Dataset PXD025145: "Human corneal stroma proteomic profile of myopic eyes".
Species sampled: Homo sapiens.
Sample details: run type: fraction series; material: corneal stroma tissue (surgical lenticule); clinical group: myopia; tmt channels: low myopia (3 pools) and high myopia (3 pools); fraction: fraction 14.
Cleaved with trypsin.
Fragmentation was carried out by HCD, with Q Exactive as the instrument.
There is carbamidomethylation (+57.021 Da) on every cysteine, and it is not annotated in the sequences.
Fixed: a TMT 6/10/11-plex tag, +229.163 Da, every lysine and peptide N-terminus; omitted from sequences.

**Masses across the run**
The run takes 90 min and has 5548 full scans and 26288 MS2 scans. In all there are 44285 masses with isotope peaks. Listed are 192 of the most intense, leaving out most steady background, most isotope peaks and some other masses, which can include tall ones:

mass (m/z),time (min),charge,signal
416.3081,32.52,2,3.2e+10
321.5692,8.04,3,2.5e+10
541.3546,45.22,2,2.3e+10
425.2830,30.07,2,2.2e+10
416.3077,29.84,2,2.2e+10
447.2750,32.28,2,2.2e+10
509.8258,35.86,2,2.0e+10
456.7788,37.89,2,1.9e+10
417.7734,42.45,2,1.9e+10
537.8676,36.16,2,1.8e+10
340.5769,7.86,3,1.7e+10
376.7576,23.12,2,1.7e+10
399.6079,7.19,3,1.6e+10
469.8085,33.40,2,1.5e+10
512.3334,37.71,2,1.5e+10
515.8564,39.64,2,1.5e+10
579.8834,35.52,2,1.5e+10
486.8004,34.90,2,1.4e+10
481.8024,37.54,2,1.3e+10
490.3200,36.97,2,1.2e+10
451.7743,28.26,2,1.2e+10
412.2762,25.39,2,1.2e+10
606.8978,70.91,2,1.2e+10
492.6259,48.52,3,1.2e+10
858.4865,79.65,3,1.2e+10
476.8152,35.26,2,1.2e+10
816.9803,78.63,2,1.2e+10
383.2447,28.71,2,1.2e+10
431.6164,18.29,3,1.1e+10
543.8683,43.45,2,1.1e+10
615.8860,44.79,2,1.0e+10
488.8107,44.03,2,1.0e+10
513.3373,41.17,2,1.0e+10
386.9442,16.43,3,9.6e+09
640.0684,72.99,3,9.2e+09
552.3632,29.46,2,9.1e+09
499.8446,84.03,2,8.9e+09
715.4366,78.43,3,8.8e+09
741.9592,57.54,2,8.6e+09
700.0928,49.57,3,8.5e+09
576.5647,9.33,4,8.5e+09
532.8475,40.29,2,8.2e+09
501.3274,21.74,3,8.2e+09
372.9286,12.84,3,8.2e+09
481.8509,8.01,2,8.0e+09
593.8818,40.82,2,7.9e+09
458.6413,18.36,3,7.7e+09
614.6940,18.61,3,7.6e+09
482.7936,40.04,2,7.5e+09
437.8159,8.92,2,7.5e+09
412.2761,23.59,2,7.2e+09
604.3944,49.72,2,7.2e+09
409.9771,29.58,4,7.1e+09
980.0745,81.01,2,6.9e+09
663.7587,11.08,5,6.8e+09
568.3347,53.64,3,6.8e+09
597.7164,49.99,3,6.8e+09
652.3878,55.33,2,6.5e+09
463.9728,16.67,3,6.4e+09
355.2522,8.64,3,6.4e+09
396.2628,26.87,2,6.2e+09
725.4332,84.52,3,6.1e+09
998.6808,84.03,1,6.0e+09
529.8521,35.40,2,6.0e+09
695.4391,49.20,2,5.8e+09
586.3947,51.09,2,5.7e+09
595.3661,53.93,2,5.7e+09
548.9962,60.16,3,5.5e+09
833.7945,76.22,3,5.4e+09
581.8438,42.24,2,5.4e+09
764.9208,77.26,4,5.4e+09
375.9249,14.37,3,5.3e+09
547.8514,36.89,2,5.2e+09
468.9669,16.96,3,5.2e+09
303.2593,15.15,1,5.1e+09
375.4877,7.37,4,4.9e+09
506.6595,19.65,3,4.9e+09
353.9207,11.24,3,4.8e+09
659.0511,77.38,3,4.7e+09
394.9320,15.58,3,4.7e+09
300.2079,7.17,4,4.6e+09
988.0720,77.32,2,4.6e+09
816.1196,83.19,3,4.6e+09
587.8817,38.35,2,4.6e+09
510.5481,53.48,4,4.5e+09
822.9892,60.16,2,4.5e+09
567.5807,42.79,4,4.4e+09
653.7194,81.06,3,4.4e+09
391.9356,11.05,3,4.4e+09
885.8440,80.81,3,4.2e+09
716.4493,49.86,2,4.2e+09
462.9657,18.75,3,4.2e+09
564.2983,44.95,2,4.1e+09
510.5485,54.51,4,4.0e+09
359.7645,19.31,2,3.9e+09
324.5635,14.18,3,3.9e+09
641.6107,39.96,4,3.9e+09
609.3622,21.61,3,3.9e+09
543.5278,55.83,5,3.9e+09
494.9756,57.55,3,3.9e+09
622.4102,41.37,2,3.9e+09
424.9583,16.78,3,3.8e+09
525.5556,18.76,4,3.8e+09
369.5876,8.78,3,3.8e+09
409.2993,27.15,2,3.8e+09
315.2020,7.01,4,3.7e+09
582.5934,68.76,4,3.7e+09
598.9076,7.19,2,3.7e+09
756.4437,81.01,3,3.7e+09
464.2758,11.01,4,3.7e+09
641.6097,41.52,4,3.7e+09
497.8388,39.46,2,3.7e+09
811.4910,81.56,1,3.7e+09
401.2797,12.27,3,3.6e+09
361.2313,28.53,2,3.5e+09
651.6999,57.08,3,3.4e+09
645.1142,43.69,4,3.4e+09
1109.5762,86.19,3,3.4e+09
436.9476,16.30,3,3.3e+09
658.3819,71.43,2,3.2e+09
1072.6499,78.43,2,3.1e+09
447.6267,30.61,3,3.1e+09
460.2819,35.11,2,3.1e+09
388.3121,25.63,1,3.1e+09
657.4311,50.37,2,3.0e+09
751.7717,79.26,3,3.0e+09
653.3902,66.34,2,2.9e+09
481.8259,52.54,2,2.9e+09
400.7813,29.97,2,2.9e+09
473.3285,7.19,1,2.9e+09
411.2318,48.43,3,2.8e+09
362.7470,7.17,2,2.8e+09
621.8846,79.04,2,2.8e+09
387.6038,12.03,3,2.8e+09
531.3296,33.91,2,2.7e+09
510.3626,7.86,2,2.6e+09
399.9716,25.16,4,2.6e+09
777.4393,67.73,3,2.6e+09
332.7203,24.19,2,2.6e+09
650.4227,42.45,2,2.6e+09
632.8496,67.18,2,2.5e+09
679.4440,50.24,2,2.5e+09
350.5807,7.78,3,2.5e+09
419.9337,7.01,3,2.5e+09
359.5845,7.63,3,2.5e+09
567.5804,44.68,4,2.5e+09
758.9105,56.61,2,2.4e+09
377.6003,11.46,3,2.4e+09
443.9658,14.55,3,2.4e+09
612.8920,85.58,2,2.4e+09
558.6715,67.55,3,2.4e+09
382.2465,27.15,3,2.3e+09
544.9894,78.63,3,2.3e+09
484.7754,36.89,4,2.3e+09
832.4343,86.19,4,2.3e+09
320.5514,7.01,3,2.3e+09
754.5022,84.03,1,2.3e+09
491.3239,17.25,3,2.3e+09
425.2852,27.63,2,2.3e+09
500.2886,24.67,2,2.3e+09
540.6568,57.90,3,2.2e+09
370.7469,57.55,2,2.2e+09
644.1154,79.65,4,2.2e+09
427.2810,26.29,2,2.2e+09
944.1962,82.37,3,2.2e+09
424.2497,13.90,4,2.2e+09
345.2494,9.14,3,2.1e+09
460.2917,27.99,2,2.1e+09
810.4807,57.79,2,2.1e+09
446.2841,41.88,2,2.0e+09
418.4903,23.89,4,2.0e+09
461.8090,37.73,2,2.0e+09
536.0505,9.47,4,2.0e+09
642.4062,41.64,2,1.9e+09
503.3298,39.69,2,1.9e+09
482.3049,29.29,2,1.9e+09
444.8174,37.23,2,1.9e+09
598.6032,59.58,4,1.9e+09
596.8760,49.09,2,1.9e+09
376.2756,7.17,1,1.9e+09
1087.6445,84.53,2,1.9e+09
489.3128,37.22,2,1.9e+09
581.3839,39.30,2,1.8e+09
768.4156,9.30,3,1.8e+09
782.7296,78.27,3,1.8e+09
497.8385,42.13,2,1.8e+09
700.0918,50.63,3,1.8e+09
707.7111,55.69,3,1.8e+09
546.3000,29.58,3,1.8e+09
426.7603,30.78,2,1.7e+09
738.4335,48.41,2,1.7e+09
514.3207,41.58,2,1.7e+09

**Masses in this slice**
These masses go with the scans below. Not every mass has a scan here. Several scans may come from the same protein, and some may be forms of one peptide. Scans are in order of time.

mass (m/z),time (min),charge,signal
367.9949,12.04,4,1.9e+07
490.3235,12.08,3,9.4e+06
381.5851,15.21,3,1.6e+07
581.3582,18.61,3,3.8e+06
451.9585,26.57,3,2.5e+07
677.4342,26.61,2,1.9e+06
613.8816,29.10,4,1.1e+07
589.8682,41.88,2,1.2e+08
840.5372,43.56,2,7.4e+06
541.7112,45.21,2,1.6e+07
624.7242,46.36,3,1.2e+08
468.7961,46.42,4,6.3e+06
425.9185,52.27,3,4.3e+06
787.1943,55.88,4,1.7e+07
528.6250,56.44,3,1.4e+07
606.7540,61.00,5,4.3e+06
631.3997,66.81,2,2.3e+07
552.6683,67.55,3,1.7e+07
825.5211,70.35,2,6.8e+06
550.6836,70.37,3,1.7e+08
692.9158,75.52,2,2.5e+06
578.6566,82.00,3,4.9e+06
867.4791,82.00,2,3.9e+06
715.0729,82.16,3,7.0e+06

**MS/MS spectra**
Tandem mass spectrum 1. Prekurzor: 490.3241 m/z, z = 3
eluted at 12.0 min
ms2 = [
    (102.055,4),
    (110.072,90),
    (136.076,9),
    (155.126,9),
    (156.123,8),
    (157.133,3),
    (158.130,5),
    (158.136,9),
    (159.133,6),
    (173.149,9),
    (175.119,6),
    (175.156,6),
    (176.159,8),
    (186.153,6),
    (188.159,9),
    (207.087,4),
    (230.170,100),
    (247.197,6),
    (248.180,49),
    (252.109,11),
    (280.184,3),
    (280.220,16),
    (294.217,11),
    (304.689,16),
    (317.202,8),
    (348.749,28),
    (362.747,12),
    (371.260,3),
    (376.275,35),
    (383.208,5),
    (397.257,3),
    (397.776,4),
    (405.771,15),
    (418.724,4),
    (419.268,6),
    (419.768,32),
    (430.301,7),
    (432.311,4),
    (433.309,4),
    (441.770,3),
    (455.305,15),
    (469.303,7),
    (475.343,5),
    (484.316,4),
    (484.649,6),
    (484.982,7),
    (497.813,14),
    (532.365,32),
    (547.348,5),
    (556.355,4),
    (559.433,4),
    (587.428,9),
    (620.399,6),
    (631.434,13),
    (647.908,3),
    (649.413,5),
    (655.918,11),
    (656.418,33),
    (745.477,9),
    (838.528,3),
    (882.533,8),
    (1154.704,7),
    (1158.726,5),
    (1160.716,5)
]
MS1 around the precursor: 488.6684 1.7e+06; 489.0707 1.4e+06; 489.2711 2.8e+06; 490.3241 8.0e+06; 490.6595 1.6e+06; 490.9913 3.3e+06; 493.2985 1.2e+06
Proposed sequence: KHNVGVK (0.99)
Marked peaks:
* 376.275 = y1
* 475.343 = y2
* 532.365 = y3
* 631.434 = y4
* 745.477 = y5
* 882.533 = y6
* 441.770 = y6++
* 587.428 = b1
* 294.217 = b1++
* 362.747 = b2++
* 838.528 = b3
* 419.768 = b3++
* 469.303 = b4++
* 497.813 = b5++
* 547.348 = b6++
* 559.433 = a1
* 484.316 = precursor-H2O+++
* 484.649 = precursor-NH3+++
* 110.072 = immonium H
* 230.170 = tag ion
* 484.982 = precursor-NH3+++ iso1

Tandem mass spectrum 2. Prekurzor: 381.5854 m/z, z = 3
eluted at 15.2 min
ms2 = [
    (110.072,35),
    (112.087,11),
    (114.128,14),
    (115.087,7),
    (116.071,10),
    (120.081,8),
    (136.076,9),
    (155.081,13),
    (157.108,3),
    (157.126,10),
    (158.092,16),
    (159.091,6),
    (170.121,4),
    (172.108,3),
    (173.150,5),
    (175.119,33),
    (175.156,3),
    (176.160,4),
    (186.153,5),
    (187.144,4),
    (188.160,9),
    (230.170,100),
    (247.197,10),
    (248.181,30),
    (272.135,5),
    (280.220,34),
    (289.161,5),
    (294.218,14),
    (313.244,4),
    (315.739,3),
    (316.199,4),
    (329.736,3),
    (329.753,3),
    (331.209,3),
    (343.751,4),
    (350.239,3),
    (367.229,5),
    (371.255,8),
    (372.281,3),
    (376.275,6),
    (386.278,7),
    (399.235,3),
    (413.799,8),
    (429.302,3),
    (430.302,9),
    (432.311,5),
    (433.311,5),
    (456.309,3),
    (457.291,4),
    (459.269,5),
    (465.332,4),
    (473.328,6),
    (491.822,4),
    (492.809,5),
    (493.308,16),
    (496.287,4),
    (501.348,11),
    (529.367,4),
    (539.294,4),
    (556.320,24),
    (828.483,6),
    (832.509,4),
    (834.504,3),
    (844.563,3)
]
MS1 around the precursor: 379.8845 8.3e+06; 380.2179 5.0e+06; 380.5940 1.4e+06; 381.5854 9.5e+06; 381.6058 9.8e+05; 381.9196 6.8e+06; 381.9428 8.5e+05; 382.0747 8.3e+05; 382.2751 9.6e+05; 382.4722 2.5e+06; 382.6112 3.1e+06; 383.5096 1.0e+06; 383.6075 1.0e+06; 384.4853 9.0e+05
Proposed sequence: KPGIGGR (0.99)
Marked peaks:
* 175.119 = y1
* 289.161 = y3
* 459.269 = y5
* 556.320 = y6
* 294.218 = b1++
* 371.255 = b3++
* 456.309 = b5++
* 157.108 = y1-H2O
* 158.092 = y1-NH3
* 272.135 = y3-NH3
* 539.294 = y6-NH3
* 112.087 = immonium R-NH3
* 230.170 = tag ion

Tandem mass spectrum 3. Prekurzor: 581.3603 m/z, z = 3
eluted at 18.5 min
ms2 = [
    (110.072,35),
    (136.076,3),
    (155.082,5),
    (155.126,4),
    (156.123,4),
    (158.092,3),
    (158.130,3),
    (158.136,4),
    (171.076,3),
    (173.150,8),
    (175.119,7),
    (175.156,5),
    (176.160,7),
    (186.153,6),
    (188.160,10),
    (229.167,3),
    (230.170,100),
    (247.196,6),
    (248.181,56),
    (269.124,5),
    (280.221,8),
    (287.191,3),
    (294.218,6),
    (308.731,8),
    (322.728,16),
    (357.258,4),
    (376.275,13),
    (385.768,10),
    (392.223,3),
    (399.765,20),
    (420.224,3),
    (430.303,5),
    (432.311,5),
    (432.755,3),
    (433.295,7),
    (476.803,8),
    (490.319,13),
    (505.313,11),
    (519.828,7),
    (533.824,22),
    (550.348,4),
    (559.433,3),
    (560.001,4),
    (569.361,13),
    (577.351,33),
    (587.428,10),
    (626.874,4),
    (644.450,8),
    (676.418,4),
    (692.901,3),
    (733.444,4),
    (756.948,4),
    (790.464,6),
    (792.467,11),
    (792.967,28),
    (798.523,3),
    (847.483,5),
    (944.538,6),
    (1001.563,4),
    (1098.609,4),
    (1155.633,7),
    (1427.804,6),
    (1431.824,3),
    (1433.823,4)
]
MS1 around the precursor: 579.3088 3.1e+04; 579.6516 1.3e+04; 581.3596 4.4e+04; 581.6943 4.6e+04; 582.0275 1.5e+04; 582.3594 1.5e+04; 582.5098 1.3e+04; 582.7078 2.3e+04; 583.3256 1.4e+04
Proposed sequence: KGPGPGGGVSGGK (0.90)
Marked peaks:
* 376.275 = y1
* 433.295 = y2
* 490.319 = y3
* 577.351 = y4
* 676.418 = y5
* 733.444 = y6
* 790.464 = y7
* 847.483 = y8
* 944.538 = y9
* 1001.563 = y10
* 1098.609 = y11
* 1155.633 = y12
* 587.428 = b1
* 294.218 = b1++
* 644.450 = b2
* 322.728 = b2++
* 798.523 = b4
* 399.765 = b4++
* 476.803 = b6++
* 505.313 = b7++
* 533.824 = b8++
* 626.874 = b10++
* 559.433 = a1
* 269.124 = internal GPGG
* 230.170 = tag ion

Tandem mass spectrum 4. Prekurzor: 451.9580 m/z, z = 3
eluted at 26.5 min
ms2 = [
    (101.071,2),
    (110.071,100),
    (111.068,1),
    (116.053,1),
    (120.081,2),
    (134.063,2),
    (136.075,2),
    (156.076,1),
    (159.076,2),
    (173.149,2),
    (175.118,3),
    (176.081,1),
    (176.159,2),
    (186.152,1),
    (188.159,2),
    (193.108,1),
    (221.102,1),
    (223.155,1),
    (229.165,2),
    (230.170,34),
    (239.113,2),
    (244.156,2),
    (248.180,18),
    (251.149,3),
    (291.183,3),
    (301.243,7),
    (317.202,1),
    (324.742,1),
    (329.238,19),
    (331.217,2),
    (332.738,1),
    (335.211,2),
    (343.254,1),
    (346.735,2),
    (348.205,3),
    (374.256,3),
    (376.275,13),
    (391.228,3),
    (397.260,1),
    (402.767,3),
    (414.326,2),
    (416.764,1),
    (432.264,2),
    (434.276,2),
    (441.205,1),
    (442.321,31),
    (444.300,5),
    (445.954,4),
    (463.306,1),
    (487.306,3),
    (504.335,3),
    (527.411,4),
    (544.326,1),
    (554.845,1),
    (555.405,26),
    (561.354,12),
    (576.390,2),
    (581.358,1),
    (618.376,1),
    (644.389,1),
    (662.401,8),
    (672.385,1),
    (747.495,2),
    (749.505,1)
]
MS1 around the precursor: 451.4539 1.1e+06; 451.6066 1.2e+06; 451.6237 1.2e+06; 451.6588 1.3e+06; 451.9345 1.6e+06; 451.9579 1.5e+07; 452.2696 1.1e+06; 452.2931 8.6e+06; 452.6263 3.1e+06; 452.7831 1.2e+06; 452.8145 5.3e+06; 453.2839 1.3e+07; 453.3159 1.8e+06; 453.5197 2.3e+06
Proposed sequence: VLLHTGQK (0.99)
Marked peaks:
* 376.275 = y1
* 504.335 = y2
* 561.354 = y3
* 662.401 = y4
* 329.238 = b1
* 442.321 = b2
* 555.405 = b3
* 346.735 = b4++
* 397.260 = b5++
* 487.306 = y2-NH3
* 244.156 = y2-NH3++
* 544.326 = y3-NH3
* 644.389 = y4-H2O
* 391.228 = y5-H2O++
* 416.764 = b6-H2O++
* 301.243 = a1
* 414.326 = a2
* 527.411 = a3
* 445.954 = precursor-H2O+++
* 159.076 = internal TG
* 221.102 = internal HT-H2O
* 223.155 = internal LH-CO
* 239.113 = internal HT
* 251.149 = internal LH
* 101.071 = immonium Q
* 110.071 = immonium H
* 230.170 = tag ion

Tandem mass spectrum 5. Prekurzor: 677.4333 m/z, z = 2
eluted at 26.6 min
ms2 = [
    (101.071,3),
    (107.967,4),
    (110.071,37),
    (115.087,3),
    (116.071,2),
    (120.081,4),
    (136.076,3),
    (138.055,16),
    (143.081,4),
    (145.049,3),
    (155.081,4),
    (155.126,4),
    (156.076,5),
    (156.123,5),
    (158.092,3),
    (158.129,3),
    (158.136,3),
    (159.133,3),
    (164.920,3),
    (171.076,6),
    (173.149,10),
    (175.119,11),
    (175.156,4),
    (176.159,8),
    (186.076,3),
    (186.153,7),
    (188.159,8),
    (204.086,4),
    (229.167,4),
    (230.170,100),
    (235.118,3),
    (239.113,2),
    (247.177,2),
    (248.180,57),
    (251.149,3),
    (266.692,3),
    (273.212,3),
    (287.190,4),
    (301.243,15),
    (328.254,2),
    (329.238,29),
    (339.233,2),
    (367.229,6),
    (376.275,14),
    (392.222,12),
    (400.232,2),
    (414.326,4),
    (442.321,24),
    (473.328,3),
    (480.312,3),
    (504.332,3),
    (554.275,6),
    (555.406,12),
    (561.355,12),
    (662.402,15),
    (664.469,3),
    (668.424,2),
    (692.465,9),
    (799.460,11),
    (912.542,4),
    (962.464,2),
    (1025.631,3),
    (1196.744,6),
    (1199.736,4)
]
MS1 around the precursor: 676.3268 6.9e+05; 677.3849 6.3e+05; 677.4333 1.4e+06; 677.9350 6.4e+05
Same neutral mass as scan 4, in a different charge state and at about the same time. Recurring here: scan 4's b1, b2, b3, y1, y2, y3 and y4.
Proposed sequence: VLLHTGQK (0.99)
Marked peaks:
* 376.275 = y1
* 504.332 = y2
* 561.355 = y3
* 662.402 = y4
* 799.460 = y5
* 400.232 = y5++
* 912.542 = y6
* 1025.631 = y7
* 329.238 = b1
* 442.321 = b2
* 555.406 = b3
* 692.465 = b4
* 301.243 = a1
* 414.326 = a2
* 664.469 = a4
* 668.424 = precursor-H2O++
* 101.071 = immonium Q
* 110.071 = immonium H
* 230.170 = tag ion

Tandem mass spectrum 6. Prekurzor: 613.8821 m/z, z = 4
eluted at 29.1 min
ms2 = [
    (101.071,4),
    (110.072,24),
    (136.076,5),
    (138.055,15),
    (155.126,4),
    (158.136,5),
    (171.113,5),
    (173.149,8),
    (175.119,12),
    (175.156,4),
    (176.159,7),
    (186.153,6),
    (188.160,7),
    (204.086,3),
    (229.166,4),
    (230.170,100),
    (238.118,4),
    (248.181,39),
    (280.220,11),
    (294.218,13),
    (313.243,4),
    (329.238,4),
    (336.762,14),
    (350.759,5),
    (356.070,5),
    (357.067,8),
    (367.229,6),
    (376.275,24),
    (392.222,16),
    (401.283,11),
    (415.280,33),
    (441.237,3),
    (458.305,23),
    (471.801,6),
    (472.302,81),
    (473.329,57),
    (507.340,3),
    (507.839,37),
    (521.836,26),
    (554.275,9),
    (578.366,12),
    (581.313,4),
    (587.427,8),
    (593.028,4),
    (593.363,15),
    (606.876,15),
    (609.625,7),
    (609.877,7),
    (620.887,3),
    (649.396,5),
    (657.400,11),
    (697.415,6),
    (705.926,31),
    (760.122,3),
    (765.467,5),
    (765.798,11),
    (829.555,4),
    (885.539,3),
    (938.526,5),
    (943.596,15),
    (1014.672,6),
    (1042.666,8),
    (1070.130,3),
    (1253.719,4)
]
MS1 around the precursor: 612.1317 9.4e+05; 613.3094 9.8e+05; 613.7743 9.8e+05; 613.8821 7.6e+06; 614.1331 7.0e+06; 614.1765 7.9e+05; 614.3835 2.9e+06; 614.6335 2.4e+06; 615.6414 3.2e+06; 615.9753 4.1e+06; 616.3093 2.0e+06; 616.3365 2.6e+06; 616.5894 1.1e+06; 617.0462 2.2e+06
Proposed sequence: KIENVPTGPNNKPK (0.99)
Marked peaks:
* 376.275 = y1
* 473.329 = y2
* 578.366 = y6++
* 606.876 = y7++
* 657.400 = y8++
* 705.926 = y9++
* 587.427 = b1
* 294.218 = b1++
* 350.759 = b2++
* 829.555 = b3
* 415.280 = b3++
* 943.596 = b4
* 472.302 = b4++
* 1042.666 = b5
* 521.836 = b5++
* 620.887 = b7++
* 649.396 = b8++
* 697.415 = y9-NH3++
* 1014.672 = a5
* 609.625 = precursor-NH3++++
* 230.170 = tag ion
* 609.877 = precursor-NH3++++ iso1

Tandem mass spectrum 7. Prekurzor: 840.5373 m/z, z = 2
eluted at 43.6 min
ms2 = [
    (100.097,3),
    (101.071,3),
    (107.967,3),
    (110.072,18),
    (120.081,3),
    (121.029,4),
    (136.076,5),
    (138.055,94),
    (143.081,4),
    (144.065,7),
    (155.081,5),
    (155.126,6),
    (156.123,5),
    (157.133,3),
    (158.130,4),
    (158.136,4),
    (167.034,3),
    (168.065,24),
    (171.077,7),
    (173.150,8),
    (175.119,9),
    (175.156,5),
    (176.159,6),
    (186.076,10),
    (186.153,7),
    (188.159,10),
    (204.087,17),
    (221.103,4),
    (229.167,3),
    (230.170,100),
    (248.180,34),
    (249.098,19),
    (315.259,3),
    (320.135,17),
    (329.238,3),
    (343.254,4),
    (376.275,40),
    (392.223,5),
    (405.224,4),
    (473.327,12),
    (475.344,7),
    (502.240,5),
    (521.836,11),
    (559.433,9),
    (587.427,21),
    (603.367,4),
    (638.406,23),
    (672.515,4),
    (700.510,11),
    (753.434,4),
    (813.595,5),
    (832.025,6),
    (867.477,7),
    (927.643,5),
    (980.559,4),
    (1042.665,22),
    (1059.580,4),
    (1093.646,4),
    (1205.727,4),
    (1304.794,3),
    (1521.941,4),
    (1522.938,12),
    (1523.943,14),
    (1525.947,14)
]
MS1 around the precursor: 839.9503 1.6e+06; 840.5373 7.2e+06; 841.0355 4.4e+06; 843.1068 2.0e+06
Proposed sequence: KLINDYVK (0.99)
Marked peaks:
* 376.275 = y1
* 475.344 = y2
* 638.406 = y3
* 753.434 = y4
* 867.477 = y5
* 980.559 = y6
* 1093.646 = y7
* 587.427 = b1
* 700.510 = b2
* 813.595 = b3
* 927.643 = b4
* 1042.665 = b5
* 521.836 = b5++
* 1205.727 = b6
* 603.367 = b6++
* 1304.794 = b7
* 559.433 = a1
* 672.515 = a2
* 832.025 = precursor-NH3++
* 136.076 = immonium Y
* 230.170 = tag ion

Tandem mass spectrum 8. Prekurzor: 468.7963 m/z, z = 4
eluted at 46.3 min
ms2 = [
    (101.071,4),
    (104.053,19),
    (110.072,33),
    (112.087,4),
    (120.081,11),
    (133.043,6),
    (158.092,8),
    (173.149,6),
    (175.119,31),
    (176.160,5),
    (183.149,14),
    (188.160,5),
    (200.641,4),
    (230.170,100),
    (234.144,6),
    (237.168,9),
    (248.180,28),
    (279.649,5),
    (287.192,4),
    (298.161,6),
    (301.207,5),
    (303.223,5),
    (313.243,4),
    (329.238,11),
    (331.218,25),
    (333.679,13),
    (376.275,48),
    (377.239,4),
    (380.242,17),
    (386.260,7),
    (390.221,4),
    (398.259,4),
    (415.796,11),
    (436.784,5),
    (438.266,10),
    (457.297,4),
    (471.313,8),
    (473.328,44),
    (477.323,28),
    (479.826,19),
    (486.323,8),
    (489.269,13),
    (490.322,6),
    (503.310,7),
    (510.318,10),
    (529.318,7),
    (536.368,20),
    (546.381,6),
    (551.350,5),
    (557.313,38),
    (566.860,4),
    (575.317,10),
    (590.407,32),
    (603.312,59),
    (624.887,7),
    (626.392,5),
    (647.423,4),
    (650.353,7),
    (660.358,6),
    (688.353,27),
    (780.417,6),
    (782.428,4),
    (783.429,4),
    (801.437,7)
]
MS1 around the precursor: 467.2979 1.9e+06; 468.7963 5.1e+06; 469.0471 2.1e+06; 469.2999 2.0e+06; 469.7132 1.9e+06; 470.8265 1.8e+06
Proposed sequence: TPEMIIQKPK (0.99)
Marked peaks:
* 376.275 = y1
* 473.328 = y2
* 237.168 = y2++
* 415.796 = y3++
* 479.826 = y4++
* 536.368 = y5++
* 331.218 = b1
* 557.313 = b3
* 688.353 = b4
* 801.437 = b5
* 471.313 = y4-NH3++
* 783.429 = b5-H2O
* 303.223 = a1
* 529.318 = a3
* 660.358 = a4
* 101.071 = immonium Q
* 104.053 = immonium M
* 230.170 = tag ion

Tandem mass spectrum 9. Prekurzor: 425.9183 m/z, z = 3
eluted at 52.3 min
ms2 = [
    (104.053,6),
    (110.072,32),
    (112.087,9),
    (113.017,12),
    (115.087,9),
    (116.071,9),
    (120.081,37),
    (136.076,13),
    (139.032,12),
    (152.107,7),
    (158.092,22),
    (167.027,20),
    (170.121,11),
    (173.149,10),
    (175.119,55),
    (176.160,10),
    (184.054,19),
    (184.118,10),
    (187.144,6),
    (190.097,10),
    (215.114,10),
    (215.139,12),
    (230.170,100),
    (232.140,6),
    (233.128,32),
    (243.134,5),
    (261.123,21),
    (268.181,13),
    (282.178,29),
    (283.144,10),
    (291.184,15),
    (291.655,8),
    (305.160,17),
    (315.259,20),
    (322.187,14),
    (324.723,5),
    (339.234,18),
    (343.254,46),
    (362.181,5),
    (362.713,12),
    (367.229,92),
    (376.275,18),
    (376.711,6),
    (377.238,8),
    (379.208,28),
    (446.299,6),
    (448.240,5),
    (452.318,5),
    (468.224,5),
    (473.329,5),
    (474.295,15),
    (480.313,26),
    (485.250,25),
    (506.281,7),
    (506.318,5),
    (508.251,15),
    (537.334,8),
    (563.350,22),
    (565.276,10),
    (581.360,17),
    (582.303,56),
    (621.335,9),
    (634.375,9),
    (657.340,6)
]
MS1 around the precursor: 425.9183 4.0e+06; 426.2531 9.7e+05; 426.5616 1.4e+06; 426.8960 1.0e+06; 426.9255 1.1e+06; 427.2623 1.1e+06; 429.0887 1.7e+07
Proposed sequence: HLTIPYFR (0.99)
Marked peaks:
* 175.119 = y1
* 322.187 = y2
* 485.250 = y3
* 582.303 = y4
* 291.655 = y4++
* 367.229 = b1
* 184.118 = b1++
* 480.313 = b2
* 581.360 = b3
* 291.184 = b3++
* 158.092 = y1-NH3
* 305.160 = y2-NH3
* 468.224 = y3-NH3
* 565.276 = y4-NH3
* 283.144 = y4-NH3++
* 563.350 = b3-H2O
* 282.178 = b3-H2O++
* 339.234 = a1
* 452.318 = a2
* 187.144 = internal LT-CO
* 215.139 = internal LT
* 233.128 = internal PY-CO
* 261.123 = internal PY
* 110.072 = immonium H
* 112.087 = immonium R-NH3
* 120.081 = immonium F
* 136.076 = immonium Y
* 230.170 = tag ion

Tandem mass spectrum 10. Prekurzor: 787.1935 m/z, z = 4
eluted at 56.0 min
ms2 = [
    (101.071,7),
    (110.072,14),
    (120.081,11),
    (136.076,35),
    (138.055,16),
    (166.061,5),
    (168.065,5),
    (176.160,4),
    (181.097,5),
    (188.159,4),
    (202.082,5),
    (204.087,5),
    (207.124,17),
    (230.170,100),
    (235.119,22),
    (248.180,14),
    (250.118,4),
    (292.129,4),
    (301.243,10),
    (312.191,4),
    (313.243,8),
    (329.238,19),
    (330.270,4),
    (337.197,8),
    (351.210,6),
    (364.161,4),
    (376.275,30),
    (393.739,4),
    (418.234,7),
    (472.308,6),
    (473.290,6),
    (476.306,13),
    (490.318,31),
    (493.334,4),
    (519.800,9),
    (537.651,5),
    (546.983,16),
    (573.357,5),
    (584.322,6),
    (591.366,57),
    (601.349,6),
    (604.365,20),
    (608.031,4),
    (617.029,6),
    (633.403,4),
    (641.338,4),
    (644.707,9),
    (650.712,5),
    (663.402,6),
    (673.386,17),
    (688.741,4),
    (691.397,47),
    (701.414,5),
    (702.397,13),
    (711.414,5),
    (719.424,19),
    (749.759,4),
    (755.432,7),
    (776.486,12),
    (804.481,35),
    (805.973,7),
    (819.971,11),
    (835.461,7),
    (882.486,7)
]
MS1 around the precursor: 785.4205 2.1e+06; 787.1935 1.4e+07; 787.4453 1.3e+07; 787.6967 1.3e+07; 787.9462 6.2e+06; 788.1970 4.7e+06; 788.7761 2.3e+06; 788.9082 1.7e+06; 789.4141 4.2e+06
Proposed sequence: VFQSLPHENKPLTLSNYQTNK (0.99)
Marked peaks:
* 376.275 = y1
* 490.318 = y2
* 591.366 = y3
* 719.424 = y4
* 882.486 = y5
* 329.238 = b1
* 476.306 = b2
* 604.365 = b3
* 691.397 = b4
* 804.481 = b5
* 519.800 = b7++
* 584.322 = b8++
* 641.338 = b9++
* 819.971 = b10++
* 546.983 = b10+++
* 617.029 = b12+++
* 650.712 = b13+++
* 755.432 = b16+++
* 472.308 = y2-H2O
* 473.290 = y2-NH3
* 573.357 = y3-H2O
* 701.414 = y4-H2O
* 702.397 = y4-NH3
* 351.210 = y4-H2O++
* 673.386 = b4-H2O
* 301.243 = a1
* 663.402 = a4
* 776.486 = a5
* 202.082 = internal SN
* 207.124 = internal PH-CO
* 235.119 = internal PH
* 292.129 = internal YQ
* 312.191 = internal PLT
* 364.161 = internal PHE
* 601.349 = internal ENK
* 835.461 = internal PHENK
* 101.071 = immonium Q
* 110.072 = immonium H
* 120.081 = immonium F
* 136.076 = immonium Y
* 230.170 = tag ion

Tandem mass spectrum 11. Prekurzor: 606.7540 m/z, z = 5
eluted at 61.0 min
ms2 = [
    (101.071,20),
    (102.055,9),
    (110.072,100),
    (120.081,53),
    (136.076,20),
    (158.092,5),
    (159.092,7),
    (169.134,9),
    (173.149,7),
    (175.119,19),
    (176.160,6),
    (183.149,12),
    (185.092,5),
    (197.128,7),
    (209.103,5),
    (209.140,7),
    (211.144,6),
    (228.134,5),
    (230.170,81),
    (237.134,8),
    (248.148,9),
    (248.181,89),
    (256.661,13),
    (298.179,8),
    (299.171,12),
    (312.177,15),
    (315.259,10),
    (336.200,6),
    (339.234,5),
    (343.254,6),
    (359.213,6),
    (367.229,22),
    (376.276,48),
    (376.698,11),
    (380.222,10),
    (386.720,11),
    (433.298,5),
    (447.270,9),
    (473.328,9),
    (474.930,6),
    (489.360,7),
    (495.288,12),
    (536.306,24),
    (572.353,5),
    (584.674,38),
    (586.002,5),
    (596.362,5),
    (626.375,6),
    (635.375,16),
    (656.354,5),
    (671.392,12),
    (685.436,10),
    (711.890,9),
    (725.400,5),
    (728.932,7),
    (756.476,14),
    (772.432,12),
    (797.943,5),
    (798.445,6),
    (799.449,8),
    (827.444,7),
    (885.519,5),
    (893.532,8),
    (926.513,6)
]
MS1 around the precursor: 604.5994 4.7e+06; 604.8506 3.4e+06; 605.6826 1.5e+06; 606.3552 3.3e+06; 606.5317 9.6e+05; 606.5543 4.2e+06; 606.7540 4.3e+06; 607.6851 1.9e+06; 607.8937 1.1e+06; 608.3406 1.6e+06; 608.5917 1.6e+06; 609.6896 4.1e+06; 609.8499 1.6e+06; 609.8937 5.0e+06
Proposed sequence: HQQEPTKDPVILNALLHVCK via the M+2 peak (0.95)
Marked peaks:
* 376.276 = y1
* 536.306 = y2
* 635.375 = y3
* 772.432 = y4
* 386.720 = y4++
* 885.519 = y5
* 367.229 = b1
* 495.288 = b2
* 248.148 = b2++
* 312.177 = b3++
* 376.698 = b4++
* 711.890 = b8++
* 474.930 = b8+++
* 339.234 = a1
* 299.171 = internal LNA
* 671.392 = internal PTKD
* 101.071 = immonium Q
* 102.055 = immonium E
* 110.072 = immonium H
* 230.170 = tag ion

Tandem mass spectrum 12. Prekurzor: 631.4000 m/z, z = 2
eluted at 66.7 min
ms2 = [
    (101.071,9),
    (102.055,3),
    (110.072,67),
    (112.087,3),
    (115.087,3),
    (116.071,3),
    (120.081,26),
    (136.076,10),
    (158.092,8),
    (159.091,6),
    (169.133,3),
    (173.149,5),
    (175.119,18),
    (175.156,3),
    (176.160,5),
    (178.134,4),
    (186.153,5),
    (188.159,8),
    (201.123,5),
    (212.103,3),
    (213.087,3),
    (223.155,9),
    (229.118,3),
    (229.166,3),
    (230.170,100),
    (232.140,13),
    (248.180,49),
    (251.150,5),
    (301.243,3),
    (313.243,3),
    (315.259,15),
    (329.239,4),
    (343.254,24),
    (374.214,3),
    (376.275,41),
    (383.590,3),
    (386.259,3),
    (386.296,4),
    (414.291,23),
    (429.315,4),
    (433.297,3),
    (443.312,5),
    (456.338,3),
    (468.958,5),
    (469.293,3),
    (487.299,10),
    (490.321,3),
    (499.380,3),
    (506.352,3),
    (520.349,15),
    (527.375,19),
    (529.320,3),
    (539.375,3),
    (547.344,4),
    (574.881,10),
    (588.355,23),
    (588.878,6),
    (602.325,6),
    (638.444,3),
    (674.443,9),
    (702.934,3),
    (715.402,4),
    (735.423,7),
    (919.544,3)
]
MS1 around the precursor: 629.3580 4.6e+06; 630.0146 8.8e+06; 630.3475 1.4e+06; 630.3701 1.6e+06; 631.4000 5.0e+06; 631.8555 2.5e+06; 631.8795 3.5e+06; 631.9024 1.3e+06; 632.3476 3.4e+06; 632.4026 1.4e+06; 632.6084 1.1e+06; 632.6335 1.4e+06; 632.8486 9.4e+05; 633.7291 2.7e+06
Proposed sequence: LALFPDK (0.95)
Marked peaks:
* 376.275 = y1
* 588.355 = y3
* 735.423 = y4
* 919.544 = y6
* 343.254 = b1
* 414.291 = b2
* 527.375 = b3
* 674.443 = b4
* 315.259 = a1
* 386.296 = a2
* 499.380 = a3
* 120.081 = immonium F
* 230.170 = tag ion

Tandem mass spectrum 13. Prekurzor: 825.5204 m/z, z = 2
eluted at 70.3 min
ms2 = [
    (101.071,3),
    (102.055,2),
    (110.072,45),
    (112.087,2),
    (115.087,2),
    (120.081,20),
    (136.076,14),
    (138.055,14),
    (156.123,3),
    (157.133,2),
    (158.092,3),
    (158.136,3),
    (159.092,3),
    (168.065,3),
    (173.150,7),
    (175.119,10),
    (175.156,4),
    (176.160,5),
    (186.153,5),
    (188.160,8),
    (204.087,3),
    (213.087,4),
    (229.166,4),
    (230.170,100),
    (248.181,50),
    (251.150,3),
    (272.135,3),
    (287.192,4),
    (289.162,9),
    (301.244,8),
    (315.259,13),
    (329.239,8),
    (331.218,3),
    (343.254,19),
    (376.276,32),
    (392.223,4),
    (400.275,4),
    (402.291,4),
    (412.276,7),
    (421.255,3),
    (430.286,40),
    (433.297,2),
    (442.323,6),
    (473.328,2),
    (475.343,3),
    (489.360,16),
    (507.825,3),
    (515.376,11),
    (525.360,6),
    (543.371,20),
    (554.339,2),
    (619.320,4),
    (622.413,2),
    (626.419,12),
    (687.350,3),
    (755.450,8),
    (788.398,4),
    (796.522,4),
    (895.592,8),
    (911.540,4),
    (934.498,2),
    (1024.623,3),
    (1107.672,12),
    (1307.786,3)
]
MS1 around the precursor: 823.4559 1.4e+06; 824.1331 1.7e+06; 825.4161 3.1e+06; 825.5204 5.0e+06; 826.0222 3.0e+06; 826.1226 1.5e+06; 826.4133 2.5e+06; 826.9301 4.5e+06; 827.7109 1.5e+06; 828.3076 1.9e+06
Proposed sequence: ISIPDVGLHLK (0.99)
Marked peaks:
* 376.276 = y1
* 489.360 = y2
* 626.419 = y3
* 796.522 = y5
* 895.592 = y6
* 1107.672 = y8
* 554.339 = y8++
* 1307.786 = y10
* 343.254 = b1
* 430.286 = b2
* 543.371 = b3
* 755.450 = b5
* 911.540 = b7
* 1024.623 = b8
* 412.276 = b2-H2O
* 525.360 = b3-H2O
* 622.413 = b4-H2O
* 315.259 = a1
* 402.291 = a2
* 515.376 = a3
* 213.087 = internal PD
* 251.150 = internal LH
* 421.255 = internal GLHL
* 619.320 = internal PDVGLH
* 110.072 = immonium H
* 230.170 = tag ion

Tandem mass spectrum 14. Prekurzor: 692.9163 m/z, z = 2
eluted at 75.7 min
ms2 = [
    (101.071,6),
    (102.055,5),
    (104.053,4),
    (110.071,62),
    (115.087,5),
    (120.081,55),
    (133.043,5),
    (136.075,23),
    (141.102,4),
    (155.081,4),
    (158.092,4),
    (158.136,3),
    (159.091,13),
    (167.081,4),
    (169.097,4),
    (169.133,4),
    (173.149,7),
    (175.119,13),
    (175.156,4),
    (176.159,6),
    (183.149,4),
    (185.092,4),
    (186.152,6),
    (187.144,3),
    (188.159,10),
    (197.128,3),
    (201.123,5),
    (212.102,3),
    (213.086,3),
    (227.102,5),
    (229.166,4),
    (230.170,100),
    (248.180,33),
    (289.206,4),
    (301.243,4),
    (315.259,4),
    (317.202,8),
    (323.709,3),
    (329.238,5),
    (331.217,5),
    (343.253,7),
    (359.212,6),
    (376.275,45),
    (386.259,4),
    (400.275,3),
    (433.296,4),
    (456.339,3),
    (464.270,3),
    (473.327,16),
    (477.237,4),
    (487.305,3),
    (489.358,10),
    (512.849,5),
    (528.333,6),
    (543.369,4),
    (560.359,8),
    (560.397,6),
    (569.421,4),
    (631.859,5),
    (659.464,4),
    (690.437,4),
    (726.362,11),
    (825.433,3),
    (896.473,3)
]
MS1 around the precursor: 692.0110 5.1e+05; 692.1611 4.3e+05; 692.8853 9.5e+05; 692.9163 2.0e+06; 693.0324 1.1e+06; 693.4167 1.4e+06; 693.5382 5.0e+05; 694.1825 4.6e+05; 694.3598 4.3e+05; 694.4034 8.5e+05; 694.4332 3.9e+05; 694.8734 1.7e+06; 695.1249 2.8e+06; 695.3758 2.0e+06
Proposed sequence: SFFDVALK (0.98)
Marked peaks:
* 376.275 = y1
* 489.358 = y2
* 560.397 = y3
* 659.464 = y4
* 317.202 = b1
* 464.270 = b2
* 726.362 = b4
* 825.433 = b5
* 896.473 = b6
* 543.369 = y3-NH3
* 289.206 = a1
* 120.081 = immonium F
* 230.170 = tag ion

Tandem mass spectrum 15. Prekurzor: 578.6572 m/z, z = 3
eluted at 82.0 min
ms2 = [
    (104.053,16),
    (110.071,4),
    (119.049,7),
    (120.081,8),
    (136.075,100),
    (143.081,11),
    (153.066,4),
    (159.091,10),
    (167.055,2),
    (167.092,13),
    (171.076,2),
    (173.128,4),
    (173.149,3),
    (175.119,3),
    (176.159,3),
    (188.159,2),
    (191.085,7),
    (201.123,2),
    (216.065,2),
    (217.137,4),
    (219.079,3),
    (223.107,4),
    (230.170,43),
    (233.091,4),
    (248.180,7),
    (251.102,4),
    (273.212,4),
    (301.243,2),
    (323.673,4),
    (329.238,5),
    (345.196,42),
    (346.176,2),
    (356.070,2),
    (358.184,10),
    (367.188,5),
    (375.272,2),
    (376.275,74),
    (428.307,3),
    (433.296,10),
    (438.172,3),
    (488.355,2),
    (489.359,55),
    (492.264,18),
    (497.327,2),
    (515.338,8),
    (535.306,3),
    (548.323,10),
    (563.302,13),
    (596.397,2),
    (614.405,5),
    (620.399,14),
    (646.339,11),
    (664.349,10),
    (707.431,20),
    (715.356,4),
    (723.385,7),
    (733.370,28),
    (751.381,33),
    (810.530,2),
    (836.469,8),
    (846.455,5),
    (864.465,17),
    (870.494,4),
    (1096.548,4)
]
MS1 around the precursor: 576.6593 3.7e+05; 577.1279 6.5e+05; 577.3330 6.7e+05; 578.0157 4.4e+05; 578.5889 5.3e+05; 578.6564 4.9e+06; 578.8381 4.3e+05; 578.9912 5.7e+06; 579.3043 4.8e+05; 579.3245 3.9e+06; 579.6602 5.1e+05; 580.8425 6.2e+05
Proposed sequence: N[Deamidated]FATSLYSMIK (0.99)
Marked peaks:
* 376.275 = y1
* 489.359 = y2
* 620.399 = y3
* 707.431 = y4
* 870.494 = y5
* 345.196 = b1
* 492.264 = b2
* 563.302 = b3
* 664.349 = b4
* 751.381 = b5
* 864.465 = b6
* 646.339 = b4-H2O
* 733.370 = b5-H2O
* 846.455 = b6-H2O
* 1096.548 = b8-H2O
* 535.306 = a3
* 723.385 = a5
* 836.469 = a6
* 173.128 = internal SL-CO
* 191.085 = internal SM-CO
* 201.123 = internal SL
* 219.079 = internal SM
* 223.107 = internal YS-CO
* 233.091 = internal YS-H2O
* 251.102 = internal YS
* 104.053 = immonium M
* 120.081 = immonium F
* 136.075 = immonium Y
* 230.170 = tag ion

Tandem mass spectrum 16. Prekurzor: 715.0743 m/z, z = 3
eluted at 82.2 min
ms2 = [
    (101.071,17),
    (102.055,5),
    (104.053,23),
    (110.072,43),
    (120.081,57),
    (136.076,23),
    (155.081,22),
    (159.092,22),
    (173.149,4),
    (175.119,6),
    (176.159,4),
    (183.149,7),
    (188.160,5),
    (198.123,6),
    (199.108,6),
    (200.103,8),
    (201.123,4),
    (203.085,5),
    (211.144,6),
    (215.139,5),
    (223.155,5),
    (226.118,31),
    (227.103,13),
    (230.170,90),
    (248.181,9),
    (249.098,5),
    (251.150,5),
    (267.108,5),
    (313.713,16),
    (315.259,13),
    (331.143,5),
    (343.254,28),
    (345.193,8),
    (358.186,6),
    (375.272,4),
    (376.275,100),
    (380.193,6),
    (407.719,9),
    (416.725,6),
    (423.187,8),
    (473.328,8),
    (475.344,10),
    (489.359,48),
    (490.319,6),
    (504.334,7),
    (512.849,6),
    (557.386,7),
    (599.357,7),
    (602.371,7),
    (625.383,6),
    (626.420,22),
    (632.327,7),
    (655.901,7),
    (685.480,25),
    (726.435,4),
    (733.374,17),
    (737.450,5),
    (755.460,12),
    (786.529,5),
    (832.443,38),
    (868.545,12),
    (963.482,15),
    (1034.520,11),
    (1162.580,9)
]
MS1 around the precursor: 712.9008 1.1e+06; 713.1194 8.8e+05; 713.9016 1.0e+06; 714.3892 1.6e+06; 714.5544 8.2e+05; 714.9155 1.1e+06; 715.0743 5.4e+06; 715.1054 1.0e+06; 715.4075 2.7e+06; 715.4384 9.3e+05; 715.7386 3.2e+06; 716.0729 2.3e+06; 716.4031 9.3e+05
Proposed sequence: LCETVMAQILEHLK (0.99)
Marked peaks:
* 376.275 = y1
* 489.359 = y2
* 626.420 = y3
* 313.713 = y3++
* 755.460 = y4
* 868.545 = y5
* 343.254 = b1
* 632.327 = b3
* 733.374 = b4
* 832.443 = b5
* 963.482 = b6
* 1034.520 = b7
* 1162.580 = b8
* 737.450 = y4-H2O
* 315.259 = a1
* 200.103 = internal AQ
* 201.123 = internal TV
* 203.085 = internal MA
* 223.155 = internal HL-CO
* 249.098 = internal EH-H2O
* 251.150 = internal HL
* 267.108 = internal EH
* 331.143 = internal MAQ
* 380.193 = internal LEH
* 101.071 = immonium Q
* 102.055 = immonium E
* 104.053 = immonium M
* 110.072 = immonium H
* 230.170 = tag ion

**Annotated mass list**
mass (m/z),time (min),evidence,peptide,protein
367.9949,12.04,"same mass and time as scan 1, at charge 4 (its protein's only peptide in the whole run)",KHNVGVK,IDH1 (rests on one peptide)
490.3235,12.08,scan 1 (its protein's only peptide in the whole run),KHNVGVK,IDH1 (rests on one peptide)
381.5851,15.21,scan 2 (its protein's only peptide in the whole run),KPGIGGR,CD99L2 (rests on one peptide)
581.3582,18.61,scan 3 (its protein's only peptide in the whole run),KGPGPGGGVSGGK,AGFG2 (rests on one peptide)
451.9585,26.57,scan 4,VLLHTGQK,AKR1A1
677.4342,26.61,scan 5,VLLHTGQK,AKR1A1
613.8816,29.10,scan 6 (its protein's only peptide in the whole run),KIENVPTGPNNKPK,PPIH (rests on one peptide)
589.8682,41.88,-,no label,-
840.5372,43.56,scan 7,KLINDYVK,SERPINA3
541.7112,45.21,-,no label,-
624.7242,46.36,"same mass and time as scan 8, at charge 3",TPEMIIQKPK,AHNAK
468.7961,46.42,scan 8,TPEMIIQKPK,AHNAK
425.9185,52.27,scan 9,HLTIPYFR,SERPINA3
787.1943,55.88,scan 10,VFQSLPHENKPLTLSNYQTNK,CSTB
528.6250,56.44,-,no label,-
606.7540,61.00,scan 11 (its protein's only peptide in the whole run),HQQEPTKDPVILNALLHVCK via the M+2 peak,VPS35L (rests on one peptide)
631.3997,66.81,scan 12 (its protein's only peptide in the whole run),LALFPDK,NBL1 (rests on one peptide)
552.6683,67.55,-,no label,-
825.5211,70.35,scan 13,ISIPDVGLHLK,AHNAK
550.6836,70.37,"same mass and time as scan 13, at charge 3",ISIPDVGLHLK,AHNAK
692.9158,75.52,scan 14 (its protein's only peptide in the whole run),SFFDVALK,AHR (rests on one peptide)
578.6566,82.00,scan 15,N[Deamidated]FATSLYSMIK,ANXA5
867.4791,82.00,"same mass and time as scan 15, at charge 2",N[Deamidated]FATSLYSMIK,ANXA5
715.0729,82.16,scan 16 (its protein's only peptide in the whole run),LCETVMAQILEHLK,VPS35L (rests on one peptide)

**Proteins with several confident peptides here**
- Scans 7 and 9: 2 peptides of Alpha-1-antichymotrypsin (SERPINA3, P01011). These scans cover residues 178-185 and 248-255 of its 423 residues.
- Scans 8 and 13: 2 peptides of Neuroblast differentiation-associated protein AHNAK (AHNAK, Q09666). These scans cover residues 490-499 and 1451-1461 of its 5890 residues.
- Scans 11 and 16: 2 peptides of VPS35 endosomal protein-sorting factor-like (VPS35L, Q7Z3J2). These scans cover residues 596-615 and 863-876 of its 963 residues.